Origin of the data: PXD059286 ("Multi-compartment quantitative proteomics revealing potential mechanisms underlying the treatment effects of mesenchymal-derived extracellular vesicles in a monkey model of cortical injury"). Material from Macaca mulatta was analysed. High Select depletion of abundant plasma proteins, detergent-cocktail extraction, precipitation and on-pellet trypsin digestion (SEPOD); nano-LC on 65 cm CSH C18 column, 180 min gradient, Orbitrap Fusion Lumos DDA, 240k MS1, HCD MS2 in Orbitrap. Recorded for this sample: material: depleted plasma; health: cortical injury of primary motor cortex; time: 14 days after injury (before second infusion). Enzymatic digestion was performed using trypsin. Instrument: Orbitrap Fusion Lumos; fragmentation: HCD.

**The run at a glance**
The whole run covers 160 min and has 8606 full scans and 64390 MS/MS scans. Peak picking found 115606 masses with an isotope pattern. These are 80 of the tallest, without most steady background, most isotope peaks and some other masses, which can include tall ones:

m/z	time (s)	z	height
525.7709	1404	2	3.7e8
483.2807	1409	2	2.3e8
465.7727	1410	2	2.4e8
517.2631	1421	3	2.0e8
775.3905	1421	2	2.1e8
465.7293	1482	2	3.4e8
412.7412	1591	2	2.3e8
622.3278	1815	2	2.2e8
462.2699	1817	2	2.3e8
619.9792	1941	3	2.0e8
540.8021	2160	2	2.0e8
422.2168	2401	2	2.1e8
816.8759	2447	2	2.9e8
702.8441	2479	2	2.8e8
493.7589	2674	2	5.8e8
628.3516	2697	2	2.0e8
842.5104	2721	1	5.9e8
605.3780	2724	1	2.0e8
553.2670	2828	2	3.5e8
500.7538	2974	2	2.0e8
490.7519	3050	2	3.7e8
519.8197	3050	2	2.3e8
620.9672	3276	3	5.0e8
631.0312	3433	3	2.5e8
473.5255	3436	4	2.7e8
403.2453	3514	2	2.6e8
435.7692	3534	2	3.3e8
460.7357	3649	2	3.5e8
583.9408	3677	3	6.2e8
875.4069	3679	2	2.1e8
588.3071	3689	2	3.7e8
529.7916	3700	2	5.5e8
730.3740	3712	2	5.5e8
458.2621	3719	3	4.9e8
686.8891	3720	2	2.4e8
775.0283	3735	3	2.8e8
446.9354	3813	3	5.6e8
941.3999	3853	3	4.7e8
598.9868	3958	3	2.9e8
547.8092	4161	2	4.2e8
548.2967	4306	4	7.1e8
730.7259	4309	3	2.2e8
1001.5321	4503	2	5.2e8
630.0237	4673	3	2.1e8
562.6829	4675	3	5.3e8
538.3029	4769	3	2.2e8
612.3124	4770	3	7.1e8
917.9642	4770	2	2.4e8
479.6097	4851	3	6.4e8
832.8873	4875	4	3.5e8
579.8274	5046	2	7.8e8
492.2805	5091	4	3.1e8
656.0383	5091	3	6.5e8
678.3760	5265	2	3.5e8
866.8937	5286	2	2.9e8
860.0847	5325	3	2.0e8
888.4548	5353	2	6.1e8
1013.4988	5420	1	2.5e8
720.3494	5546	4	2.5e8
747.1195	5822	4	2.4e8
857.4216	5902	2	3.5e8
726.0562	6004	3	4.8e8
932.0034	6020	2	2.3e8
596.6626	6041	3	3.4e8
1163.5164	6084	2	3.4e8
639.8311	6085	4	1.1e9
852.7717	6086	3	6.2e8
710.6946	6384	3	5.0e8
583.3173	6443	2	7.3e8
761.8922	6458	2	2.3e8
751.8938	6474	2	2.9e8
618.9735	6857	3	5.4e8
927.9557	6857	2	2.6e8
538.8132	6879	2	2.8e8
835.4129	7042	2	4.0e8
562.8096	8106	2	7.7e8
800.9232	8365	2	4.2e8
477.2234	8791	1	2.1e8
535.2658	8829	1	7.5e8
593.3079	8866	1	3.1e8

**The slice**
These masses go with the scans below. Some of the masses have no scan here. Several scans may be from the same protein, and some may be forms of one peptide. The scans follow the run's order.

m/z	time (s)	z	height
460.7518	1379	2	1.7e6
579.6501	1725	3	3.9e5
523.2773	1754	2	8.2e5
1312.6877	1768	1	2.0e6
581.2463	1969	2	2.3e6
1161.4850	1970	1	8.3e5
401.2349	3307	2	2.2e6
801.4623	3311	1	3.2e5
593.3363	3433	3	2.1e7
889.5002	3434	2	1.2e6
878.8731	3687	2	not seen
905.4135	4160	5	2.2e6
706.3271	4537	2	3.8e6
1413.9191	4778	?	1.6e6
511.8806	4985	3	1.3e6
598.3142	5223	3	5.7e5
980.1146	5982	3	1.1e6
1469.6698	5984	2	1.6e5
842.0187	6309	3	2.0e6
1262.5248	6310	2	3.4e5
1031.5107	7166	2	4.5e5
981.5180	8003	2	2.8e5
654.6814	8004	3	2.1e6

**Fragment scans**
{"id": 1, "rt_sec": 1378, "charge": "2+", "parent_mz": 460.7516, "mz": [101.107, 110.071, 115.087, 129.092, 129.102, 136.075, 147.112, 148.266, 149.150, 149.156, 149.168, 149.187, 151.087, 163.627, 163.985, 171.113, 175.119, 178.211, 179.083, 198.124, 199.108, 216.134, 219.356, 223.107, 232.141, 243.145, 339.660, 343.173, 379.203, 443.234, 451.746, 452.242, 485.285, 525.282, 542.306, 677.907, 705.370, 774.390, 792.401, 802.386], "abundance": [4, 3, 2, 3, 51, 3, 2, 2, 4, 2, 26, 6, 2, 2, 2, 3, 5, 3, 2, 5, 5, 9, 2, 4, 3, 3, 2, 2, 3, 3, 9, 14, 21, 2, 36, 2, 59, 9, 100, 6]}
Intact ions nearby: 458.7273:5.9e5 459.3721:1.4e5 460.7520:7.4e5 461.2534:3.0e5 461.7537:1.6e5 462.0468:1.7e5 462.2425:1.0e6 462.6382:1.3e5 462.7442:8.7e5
Interpreted peaks: y(8) at 792.40, y(7) at 705.37, y(6) at 542.31, y(5) at 485.29, precursor-NH3^2 at 452.24, y(8)-H2O at 774.39, b(2) at 216.13, precursor-H2O^2 at 451.75, b(2)-H2O at 198.12, y(1) at 175.12, b(2)-NH3 at 199.11, a(1) at 101.11, immonium Y at 136.08, y(5)^2 at 243.15, y(2) at 232.14, y(6)-NH3 at 525.28
Call: KSYGPGVGR (confidence 99%)

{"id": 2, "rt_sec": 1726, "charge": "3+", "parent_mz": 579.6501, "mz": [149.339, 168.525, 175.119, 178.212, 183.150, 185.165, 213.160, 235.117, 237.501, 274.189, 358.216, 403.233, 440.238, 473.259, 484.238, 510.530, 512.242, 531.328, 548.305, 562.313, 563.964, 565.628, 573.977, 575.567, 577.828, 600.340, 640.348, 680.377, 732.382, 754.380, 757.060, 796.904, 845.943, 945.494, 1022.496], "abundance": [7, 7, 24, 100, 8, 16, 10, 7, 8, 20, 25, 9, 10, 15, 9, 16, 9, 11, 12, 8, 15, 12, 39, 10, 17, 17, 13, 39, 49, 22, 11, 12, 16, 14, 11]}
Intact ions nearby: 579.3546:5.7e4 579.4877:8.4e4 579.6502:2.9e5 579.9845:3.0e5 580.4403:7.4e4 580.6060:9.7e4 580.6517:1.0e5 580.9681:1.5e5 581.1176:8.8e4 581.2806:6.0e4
Interpreted peaks: b(13)^2 at 732.38, precursor-NH3^3 at 573.98, y(6)^2 at 358.22, y(1) at 175.12, y(13)-NH3^2 at 754.38, y(2) at 274.19, a(2) at 185.17, b(2) at 213.16, y(3) at 403.23
Call: LVGGLHRC(+57.02)EGRVEVR (confidence 90%)

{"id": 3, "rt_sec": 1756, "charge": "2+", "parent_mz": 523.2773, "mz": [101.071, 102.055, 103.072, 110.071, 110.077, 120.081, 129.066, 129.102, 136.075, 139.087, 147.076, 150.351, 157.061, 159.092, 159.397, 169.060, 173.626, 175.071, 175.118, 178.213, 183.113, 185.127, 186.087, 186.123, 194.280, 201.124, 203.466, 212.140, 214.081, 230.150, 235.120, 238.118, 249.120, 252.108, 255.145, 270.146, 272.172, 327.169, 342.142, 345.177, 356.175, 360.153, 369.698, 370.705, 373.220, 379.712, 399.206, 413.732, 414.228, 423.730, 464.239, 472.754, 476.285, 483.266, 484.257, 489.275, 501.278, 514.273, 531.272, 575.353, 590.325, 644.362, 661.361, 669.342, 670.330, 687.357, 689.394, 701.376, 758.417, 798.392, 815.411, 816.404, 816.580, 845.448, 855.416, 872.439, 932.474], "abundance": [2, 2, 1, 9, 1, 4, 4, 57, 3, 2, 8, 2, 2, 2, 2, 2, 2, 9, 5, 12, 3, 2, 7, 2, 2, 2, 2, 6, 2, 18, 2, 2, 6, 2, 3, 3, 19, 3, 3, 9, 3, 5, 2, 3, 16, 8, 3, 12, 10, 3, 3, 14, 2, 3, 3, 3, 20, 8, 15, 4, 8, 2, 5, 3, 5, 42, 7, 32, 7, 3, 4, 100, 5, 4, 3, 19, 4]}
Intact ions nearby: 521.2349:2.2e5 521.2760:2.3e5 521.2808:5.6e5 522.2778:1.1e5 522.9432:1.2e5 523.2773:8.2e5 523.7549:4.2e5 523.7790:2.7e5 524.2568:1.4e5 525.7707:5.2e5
Interpreted peaks: y(7) at 816.40, y(6) at 701.38, y(2) at 272.17, b(2) at 230.15, y(4) at 531.27, y(8)^2 at 472.75, b(3) at 345.18, precursor-H2O^2 at 514.27, b(2)-H2O at 212.14, y(1) at 175.12, y(2)-NH3 at 255.15, y(7)-H2O at 798.39, b(3)-H2O at 327.17, y(8)-NH3^2 at 464.24, y(5) at 644.36
Call: TKDGLC(+57.02)VPR (confidence 99%)
Likely co-fragmented peptide: SSGQWQTPR, 2+, precursor 523.76. Ions: b(2) at 175.07, b(4) at 360.15, y(3) at 373.22, y(4) at 501.28, y(5) at 687.36, y(6) at 815.41, y(7) at 872.44

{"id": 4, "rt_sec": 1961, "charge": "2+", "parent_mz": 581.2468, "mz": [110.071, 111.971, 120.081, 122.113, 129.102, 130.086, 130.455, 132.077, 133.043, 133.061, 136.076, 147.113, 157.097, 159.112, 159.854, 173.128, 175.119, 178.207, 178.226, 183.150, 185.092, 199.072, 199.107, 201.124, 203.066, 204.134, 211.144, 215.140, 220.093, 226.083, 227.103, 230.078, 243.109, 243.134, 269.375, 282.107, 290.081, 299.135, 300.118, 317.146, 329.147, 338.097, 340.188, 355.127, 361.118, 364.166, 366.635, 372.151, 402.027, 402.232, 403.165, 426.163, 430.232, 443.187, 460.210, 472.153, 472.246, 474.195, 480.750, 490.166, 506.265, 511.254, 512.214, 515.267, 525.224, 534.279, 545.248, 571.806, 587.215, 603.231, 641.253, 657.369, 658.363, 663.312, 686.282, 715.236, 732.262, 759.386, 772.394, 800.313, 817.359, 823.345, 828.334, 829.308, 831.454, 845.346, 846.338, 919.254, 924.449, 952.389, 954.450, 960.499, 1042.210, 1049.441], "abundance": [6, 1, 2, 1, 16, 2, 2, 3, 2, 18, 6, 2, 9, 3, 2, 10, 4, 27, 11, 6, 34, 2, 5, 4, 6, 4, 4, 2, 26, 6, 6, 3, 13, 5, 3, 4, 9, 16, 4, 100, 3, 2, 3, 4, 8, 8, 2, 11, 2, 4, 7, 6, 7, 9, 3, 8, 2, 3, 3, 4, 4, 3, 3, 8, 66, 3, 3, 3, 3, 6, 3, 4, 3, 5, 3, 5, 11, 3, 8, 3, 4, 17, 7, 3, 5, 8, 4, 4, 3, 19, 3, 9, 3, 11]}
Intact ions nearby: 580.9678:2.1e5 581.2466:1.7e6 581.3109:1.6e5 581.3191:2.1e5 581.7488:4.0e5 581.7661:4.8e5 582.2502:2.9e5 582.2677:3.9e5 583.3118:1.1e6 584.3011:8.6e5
Interpreted peaks: y(3) at 317.15, y(2) at 220.09, y(1) at 133.06, y(3)-H2O at 299.14, b(2) at 243.11, b(6) at 732.26, b(3) at 372.15, b(4) at 443.19, b(7) at 845.35, internal-EAC(+57.02) at 361.12, y(4) at 430.23, internal-C(+57.02)EL at 403.17, b(4)-NH3 at 426.16, b(2)-NH3 at 226.08, y(2)-NH3 at 203.07, b(6)-NH3 at 715.24, b(3)-NH3 at 355.13, y(3)-NH3 at 300.12, internal-ELP at 340.19, internal-QEA at 329.15, immonium C(cam) at 133.04
Call: NQEAC(+57.02)ELPSN (confidence 99%)

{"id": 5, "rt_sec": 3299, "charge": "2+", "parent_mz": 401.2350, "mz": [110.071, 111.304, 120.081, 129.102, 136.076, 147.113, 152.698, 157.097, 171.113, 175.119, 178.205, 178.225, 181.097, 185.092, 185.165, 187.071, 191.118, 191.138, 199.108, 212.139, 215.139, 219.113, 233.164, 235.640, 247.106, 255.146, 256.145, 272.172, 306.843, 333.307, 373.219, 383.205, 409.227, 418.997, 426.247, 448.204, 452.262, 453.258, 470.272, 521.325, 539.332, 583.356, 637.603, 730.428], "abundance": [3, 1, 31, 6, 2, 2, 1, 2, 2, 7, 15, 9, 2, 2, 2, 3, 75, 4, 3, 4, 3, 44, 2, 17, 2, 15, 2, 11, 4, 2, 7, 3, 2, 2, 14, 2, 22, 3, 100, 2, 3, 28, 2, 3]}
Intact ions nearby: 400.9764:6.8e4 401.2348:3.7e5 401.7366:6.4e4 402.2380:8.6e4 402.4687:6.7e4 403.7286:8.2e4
Interpreted peaks: y(4) at 470.27, a(2) at 191.12, b(2) at 219.11, immonium F at 120.08, y(5) at 583.36, y(4)-H2O at 452.26, y(4)^2 at 235.64, y(2)-NH3 at 255.15, y(2) at 272.17, y(3) at 373.22, y(1) at 175.12, internal-PT at 199.11, y(6) at 730.43, internal-PT-CO at 171.11, internal-PT-H2O at 181.10
Call: AFLPTPR (confidence 99%)

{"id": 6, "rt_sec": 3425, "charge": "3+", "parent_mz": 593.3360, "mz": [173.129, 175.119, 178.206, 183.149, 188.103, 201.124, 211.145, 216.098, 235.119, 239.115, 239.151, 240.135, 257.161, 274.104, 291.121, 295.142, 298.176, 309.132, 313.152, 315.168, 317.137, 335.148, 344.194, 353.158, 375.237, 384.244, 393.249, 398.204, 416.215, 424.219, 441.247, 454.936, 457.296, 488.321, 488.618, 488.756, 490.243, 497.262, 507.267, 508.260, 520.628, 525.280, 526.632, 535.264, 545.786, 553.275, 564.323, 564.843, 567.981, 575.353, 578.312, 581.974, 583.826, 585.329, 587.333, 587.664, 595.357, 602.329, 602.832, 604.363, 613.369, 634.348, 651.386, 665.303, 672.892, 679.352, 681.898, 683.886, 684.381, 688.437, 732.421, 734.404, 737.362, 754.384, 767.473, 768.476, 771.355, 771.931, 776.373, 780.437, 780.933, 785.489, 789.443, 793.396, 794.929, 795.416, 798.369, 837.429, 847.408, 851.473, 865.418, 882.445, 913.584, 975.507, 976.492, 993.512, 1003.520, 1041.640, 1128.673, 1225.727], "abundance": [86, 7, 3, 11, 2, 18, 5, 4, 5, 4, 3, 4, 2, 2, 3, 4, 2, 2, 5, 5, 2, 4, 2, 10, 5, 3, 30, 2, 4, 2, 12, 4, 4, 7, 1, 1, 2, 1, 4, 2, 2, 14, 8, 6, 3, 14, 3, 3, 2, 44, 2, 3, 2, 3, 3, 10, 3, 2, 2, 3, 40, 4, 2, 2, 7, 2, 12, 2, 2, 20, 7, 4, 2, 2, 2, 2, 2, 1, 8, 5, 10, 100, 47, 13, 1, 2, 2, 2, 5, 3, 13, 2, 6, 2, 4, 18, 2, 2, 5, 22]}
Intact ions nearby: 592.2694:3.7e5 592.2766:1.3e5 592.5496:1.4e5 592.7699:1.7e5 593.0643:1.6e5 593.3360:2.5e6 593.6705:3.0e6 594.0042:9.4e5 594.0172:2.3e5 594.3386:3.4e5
Interpreted peaks: none made
Call: none found

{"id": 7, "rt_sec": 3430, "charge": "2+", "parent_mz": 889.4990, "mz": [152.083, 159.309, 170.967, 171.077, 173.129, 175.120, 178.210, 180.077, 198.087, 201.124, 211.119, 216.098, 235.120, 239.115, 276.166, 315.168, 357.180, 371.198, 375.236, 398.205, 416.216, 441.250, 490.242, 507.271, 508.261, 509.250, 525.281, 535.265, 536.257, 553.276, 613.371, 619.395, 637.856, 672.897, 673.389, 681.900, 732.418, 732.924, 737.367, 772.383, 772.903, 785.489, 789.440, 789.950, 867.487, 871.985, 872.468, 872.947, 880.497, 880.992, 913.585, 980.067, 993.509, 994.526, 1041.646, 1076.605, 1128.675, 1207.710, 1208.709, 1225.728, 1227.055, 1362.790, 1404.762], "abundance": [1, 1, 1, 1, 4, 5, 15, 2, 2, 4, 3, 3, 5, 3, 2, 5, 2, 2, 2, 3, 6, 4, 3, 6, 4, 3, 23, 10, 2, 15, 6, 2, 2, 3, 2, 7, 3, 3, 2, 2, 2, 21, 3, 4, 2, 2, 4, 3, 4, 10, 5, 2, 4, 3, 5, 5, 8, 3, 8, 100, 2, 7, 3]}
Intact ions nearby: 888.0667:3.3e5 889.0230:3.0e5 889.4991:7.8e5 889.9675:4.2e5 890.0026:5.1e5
Interpreted peaks: y(10) at 1225.73, y(6) at 785.49, b(6) at 553.28, b(6)-H2O at 535.27, precursor-NH3^2 at 880.99, y(10)-NH3 at 1208.71, y(10)^2 at 613.37, y(1) at 175.12, precursor-H2O^2 at 880.50, internal-LAQQ at 441.25, b(10) at 993.51, y(10)-H2O at 1207.71, b(6)-NH3 at 536.26, y(2) at 276.17
Call: AGNPRGLAQQQRPKTR (confidence 90%)

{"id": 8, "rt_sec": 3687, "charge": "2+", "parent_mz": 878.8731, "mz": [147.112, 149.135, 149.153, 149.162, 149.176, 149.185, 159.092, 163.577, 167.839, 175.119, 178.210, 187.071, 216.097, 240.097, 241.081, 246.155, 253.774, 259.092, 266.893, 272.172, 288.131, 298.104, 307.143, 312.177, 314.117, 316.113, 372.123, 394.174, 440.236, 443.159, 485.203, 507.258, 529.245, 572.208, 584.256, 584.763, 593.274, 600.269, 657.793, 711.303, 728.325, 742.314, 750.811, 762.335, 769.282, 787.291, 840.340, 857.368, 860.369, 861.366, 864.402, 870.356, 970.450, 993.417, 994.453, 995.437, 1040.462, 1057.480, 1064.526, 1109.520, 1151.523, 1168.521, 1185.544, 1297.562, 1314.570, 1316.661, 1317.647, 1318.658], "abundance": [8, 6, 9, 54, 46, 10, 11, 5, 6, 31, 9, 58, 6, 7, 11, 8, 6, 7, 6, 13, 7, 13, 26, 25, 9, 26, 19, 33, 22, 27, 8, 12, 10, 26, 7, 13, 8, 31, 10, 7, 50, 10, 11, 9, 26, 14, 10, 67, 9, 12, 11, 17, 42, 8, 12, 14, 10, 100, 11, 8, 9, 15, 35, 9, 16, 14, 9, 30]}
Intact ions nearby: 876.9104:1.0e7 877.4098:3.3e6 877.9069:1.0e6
Interpreted peaks: y(8) at 1057.48, y(6) at 857.37, internal-GE at 187.07, y(5) at 728.33, y(7) at 970.45, y(9) at 1185.54, y(4) at 600.27, y(1) at 175.12, b(4) at 443.16, internal-GEE at 316.11, b(7)-H2O at 769.28, y(2) at 312.18, y(3) at 440.24, precursor-NH3^2 at 870.36, y(9)-NH3 at 1168.52, b(7) at 787.29, y(9)-NH3^2 at 584.76, internal-GEE-H2O at 298.10, internal-EE-H2O at 241.08, y(8)-NH3 at 1040.46, y(10)^2 at 657.79, y(6)-NH3 at 840.34, y(12)-NH3^2 at 742.31, y(8)^2 at 529.25, y(10)-NH3 at 1297.56, b(3) at 314.12, y(9)^2 at 593.27, internal-EE at 259.09, y(5)-NH3 at 711.30, internal-QS at 216.10
Call: C(+39.99)LGEEQSLEQC(+57.02)QHR (confidence 70%) or something else (confidence 30%)

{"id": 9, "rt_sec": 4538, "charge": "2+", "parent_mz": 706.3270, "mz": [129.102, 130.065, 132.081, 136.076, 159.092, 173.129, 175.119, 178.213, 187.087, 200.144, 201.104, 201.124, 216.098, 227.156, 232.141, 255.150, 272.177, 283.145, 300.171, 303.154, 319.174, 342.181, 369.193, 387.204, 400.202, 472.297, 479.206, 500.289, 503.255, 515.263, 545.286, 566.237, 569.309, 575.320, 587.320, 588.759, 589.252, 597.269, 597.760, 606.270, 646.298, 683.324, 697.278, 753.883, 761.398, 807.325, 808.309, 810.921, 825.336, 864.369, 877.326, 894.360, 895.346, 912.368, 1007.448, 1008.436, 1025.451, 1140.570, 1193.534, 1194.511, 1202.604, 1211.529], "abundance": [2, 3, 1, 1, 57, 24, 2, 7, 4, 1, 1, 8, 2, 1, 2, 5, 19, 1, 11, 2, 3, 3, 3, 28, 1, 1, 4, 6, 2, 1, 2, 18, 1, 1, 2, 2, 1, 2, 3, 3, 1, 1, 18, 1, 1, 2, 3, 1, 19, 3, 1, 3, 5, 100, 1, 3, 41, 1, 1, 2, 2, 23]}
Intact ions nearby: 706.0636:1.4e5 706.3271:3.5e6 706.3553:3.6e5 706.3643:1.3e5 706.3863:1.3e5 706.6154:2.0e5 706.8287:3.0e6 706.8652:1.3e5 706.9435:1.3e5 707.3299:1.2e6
Interpreted peaks: y(8) at 912.37, immonium W at 159.09, y(9) at 1025.45, b(3) at 387.20, a(2) at 173.13, y(10) at 1211.53, y(7) at 825.34, internal-IW-CO at 272.18, y(6) at 697.28, y(5) at 566.24, internal-IW at 300.17, b(2) at 201.12, b(4) at 500.29, y(8)-NH3 at 895.35, y(4) at 479.21, y(10)-NH3^2 at 597.76, y(3) at 319.17, y(8)-H2O at 894.36, y(10)^2 at 606.27, y(7)-NH3 at 808.31, y(9)-NH3 at 1008.44, b(3)-H2O at 369.19, y(10)-H2O^2 at 597.27, y(1) at 175.12, b(5) at 587.32, y(2) at 232.14, y(10)-NH3 at 1194.51, internal-SQ at 216.10, y(7)-H2O at 807.33, y(9)-H2O at 1007.45, internal-WLSQ at 515.26, b(5)-H2O at 569.31
Call: SIWLSQMSC(+57.02)SGR (confidence 99%)

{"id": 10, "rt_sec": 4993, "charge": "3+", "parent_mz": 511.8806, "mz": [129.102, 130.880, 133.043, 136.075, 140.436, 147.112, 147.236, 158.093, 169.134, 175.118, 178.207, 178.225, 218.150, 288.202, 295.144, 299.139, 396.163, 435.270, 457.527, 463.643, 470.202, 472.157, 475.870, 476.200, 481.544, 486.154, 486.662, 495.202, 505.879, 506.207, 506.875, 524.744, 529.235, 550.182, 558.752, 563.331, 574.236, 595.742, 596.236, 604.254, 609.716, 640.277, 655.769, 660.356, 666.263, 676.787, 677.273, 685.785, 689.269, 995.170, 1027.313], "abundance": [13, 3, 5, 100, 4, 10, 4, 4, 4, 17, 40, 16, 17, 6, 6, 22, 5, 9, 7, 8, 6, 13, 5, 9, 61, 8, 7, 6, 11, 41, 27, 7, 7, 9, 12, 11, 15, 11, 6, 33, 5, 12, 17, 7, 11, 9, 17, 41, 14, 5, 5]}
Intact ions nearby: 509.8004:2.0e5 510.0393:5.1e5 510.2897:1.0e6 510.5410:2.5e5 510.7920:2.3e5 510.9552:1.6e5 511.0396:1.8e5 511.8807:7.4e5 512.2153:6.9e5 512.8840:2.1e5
Interpreted peaks: none made
Call: unassigned

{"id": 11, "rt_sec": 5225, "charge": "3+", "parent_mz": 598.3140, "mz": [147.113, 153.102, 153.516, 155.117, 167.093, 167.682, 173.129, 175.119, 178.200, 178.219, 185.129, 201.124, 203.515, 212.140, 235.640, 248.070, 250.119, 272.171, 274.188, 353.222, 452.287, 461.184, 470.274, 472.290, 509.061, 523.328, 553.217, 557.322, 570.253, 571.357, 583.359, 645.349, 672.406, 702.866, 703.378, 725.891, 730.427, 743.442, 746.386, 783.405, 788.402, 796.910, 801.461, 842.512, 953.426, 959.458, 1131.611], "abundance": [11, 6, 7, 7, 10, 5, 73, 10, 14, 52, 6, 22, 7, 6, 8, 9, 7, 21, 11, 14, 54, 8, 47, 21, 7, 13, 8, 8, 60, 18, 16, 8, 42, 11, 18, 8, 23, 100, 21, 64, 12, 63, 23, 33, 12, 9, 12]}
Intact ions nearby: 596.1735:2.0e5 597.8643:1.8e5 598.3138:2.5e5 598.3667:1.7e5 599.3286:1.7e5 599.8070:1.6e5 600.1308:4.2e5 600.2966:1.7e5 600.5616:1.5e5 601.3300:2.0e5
Against scan 5, this peptide measures about 991.46 Da heavier. The peaks in common include that scan's y(1), y(2), y(4), y(4)^2, y(5) and y(6).
Interpreted peaks: a(2) at 173.13, y(14)^2 at 796.91, y(4) at 470.27, y(6) at 730.43, y(7) at 801.46, b(2) at 201.12, y(2) at 272.17, y(13)^2 at 746.39, y(5) at 583.36, y(10) at 1131.61, y(14)-NH3^2 at 788.40, y(12)^2 at 702.87, y(1) at 175.12, y(4)^2 at 235.64
Call: SLTSC(+57.02)LDSKAFLPTPR (confidence 99%)

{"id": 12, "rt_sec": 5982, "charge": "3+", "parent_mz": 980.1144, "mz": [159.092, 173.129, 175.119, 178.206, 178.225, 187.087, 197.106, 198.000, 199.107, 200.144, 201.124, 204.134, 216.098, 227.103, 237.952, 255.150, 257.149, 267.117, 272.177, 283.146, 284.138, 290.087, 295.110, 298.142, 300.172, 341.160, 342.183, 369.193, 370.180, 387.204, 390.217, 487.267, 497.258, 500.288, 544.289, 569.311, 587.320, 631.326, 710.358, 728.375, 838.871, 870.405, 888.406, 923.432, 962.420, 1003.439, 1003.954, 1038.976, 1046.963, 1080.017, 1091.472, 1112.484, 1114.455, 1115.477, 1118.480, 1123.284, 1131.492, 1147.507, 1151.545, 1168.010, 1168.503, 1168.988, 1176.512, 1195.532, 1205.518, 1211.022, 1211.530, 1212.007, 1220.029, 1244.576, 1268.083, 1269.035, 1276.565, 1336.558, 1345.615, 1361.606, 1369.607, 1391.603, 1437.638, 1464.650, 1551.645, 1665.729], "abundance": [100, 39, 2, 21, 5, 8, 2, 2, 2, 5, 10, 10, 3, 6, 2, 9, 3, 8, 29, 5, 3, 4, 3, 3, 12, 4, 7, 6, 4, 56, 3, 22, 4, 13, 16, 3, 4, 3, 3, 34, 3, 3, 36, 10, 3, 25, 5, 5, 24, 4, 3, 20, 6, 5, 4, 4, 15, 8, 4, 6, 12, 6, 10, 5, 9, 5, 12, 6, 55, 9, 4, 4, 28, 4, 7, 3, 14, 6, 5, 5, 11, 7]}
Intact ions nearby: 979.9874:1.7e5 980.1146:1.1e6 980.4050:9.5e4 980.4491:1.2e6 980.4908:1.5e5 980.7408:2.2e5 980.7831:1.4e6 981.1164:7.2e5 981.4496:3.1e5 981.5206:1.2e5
Relative to scan 9, the neutral mass is about 1526.68 Da heavier. Shared peaks include that scan's b(2), b(3), b(4) and b(5). Shifted by that mass, divided by the ion's charge: scan 9's y(10)^2 to 1369.61 (y(24)^2 here).
Interpreted peaks: immonium W at 159.09, b(3) at 387.20, y(22)^2 at 1220.03, a(2) at 173.13, y(8) at 888.41, y(7) at 728.38, internal-IW-CO at 272.18, y(23)^2 at 1276.57, y(9) at 1003.44, y(19)^2 at 1046.96, y(4) at 487.27, y(20)^2 at 1112.48, y(5) at 544.29, y(10) at 1131.49, y(24)^2 at 1369.61, b(4) at 500.29, internal-IW at 300.17, y(21)-NH3^2 iso1 at 1168.50, y(22)-H2O^2 iso1 at 1211.53, y(21)^2 at 1176.51, y(2) at 204.13, b(2) at 201.12, y(17)^2 at 923.43, y(11) at 1244.58, y(12) at 1345.62, b(3)-H2O at 369.19, y(21)-NH3^2 at 1168.01, y(10)-NH3 at 1114.46, y(22)-H2O^2 at 1211.02, internal-GPW at 341.16, b(5) at 587.32, y(7)-H2O at 710.36, b(5)-H2O at 569.31, y(3) at 390.22, y(6) at 631.33, internal-SQ at 216.10, internal-PW at 284.14
Call: SIWLSQMSC(+57.02)SGREATLQDC(+57.02)PSGPWGK (confidence 99%)

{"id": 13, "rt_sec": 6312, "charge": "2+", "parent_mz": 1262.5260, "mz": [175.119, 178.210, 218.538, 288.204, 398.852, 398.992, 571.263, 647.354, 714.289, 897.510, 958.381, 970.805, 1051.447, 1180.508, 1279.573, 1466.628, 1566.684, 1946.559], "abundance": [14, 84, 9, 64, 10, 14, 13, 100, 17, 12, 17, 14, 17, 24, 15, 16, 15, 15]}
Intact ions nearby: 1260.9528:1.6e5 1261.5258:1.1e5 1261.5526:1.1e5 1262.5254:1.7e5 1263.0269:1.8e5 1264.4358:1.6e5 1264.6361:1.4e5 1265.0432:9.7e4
Interpreted peaks: y(5) at 647.35, y(2) at 288.20, y(9) at 1180.51, b(6) at 714.29, y(8) at 1051.45, y(10) at 1279.57, y(12) at 1566.68, y(1) at 175.12
Call: STC(+57.02)IHDEDTWVEC(+57.02)EDPFDLR (confidence 90%)

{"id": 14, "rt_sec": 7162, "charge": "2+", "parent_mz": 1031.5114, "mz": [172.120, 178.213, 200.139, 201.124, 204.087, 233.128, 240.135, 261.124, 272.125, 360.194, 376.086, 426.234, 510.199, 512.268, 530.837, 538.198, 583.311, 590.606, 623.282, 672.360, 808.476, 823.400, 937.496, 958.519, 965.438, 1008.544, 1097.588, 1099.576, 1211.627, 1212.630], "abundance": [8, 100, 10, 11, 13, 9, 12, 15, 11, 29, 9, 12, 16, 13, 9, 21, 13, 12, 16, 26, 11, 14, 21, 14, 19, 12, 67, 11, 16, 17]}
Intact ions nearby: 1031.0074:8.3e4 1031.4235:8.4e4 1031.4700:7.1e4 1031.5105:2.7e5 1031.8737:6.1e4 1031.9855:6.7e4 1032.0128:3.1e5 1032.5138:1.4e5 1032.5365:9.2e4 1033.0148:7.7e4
Interpreted peaks: none made
Call: no peptide assigned

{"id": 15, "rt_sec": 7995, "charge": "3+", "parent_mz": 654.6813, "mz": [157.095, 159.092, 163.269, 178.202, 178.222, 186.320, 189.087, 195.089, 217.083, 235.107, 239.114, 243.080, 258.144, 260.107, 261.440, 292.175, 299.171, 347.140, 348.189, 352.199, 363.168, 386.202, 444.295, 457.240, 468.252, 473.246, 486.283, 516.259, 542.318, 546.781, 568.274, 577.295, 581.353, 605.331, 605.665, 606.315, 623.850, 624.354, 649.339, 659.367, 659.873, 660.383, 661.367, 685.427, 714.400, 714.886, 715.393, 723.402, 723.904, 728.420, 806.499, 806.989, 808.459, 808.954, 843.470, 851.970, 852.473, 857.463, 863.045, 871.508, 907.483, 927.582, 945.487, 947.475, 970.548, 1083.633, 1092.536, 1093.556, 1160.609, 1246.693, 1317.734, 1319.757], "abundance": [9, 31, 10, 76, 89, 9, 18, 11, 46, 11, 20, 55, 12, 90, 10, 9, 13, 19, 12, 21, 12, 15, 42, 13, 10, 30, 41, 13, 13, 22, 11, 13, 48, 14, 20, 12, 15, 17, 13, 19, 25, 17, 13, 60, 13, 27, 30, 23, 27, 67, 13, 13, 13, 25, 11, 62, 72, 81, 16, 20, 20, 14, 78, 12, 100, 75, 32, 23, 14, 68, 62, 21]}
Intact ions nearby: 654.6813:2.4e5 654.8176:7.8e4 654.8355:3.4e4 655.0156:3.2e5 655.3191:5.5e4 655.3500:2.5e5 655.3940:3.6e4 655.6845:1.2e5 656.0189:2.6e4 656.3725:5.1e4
Interpreted peaks: y(8) at 970.55, b(2) at 260.11, y(7) at 857.46, y(9) at 1083.63, y(15)^2 iso1 at 852.47, y(10) at 1246.69, y(6) at 728.42, y(11) at 1317.73, y(15)^2 at 851.97, b(2)-NH3 at 243.08, y(5) at 581.35, y(4) at 444.30, y(12)-NH3^2 iso1 at 715.39, y(12)-NH3^2 at 714.89, y(12)^2 iso1 at 723.90, y(11)^2 iso1 at 659.87, y(12)^2 at 723.40, y(16)-NH3^2 at 907.48, y(11)^2 at 659.37, b(3) at 347.14, y(10)^2 iso1 at 624.35, internal-QSGL at 386.20, y(10)^2 at 623.85, y(12)-H2O^2 at 714.40, internal-GLQ at 299.17, y(14)^2 at 808.46, y(9)^2 at 542.32, internal-QAY at 363.17, internal-SGL at 258.14, internal-AY at 235.11, internal-HG at 195.09
Call: MQSGLQAYLLEFHGLVR (confidence 99%)

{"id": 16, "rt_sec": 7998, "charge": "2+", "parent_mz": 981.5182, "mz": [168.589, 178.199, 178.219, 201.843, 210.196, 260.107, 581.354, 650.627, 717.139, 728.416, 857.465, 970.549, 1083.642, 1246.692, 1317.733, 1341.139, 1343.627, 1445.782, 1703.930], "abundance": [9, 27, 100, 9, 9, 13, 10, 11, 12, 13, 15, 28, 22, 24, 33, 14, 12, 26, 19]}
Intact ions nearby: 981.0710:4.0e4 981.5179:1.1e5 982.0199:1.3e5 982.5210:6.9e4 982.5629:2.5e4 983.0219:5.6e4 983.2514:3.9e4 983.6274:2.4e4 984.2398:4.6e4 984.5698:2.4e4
Same neutral mass as scan 15, at another charge and at about the same time. Recurring here: that scan's b(2), y(5), y(6), y(7), y(8), y(9), y(10) and y(11).
Interpreted peaks: y(11) at 1317.73, y(8) at 970.55, y(12) at 1445.78, y(10) at 1246.69, y(9) at 1083.64, y(7) at 857.47, y(6) at 728.42, b(2) at 260.11, y(5) at 581.35
Call: MQSGLQAYLLEFHGLVR (confidence 99%)

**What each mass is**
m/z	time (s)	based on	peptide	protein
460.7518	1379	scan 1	KSYGPGVGR	CD5L
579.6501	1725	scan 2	LVGGLHRC(+57.02)EGRVEVR	CD5L
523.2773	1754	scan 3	TKDGLC(+57.02)VPR	APOM
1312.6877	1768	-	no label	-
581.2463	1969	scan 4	NQEAC(+57.02)ELPSN	APOM
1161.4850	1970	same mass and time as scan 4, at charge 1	NQEAC(+57.02)ELPSN	APOM
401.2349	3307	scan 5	AFLPTPR	APOM
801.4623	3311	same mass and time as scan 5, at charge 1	AFLPTPR	APOM
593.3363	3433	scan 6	no label	-
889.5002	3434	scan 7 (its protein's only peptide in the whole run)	AGNPRGLAQQQRPKTR	CCNA2 (rests on one peptide)
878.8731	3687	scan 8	C(+39.99)LGEEQSLEQC(+57.02)QHR (uncertain)	CD5L, if the peptide is right
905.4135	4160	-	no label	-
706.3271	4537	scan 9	SIWLSQMSC(+57.02)SGR	CD5L
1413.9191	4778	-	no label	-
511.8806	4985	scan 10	no label	-
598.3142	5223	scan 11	SLTSC(+57.02)LDSKAFLPTPR	APOM
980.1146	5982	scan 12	SIWLSQMSC(+57.02)SGREATLQDC(+57.02)PSGPWGK	CD5L
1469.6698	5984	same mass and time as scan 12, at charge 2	SIWLSQMSC(+57.02)SGREATLQDC(+57.02)PSGPWGK	CD5L
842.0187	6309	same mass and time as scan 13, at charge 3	STC(+57.02)IHDEDTWVEC(+57.02)EDPFDLR	CD5L
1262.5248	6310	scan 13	STC(+57.02)IHDEDTWVEC(+57.02)EDPFDLR	CD5L
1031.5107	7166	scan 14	no label	-
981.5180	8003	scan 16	MQSGLQAYLLEFHGLVR	PROCR
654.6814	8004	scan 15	MQSGLQAYLLEFHGLVR	PROCR

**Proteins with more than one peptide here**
- Scans 1, 2, 9, 12 and 13: 5 peptides of CD5 molecule like (CD5L, A0A5F8AC66). These scans cover residues 26-40, 200-245 and 299-307 of its 361 residues. Scan 8 may belong here too.
- Scans 3, 4, 5 and 11: 4 peptides of Apolipoprotein M (APOM, F7CSV4). These scans cover residues 90-98 and 163-188 of its 188 residues.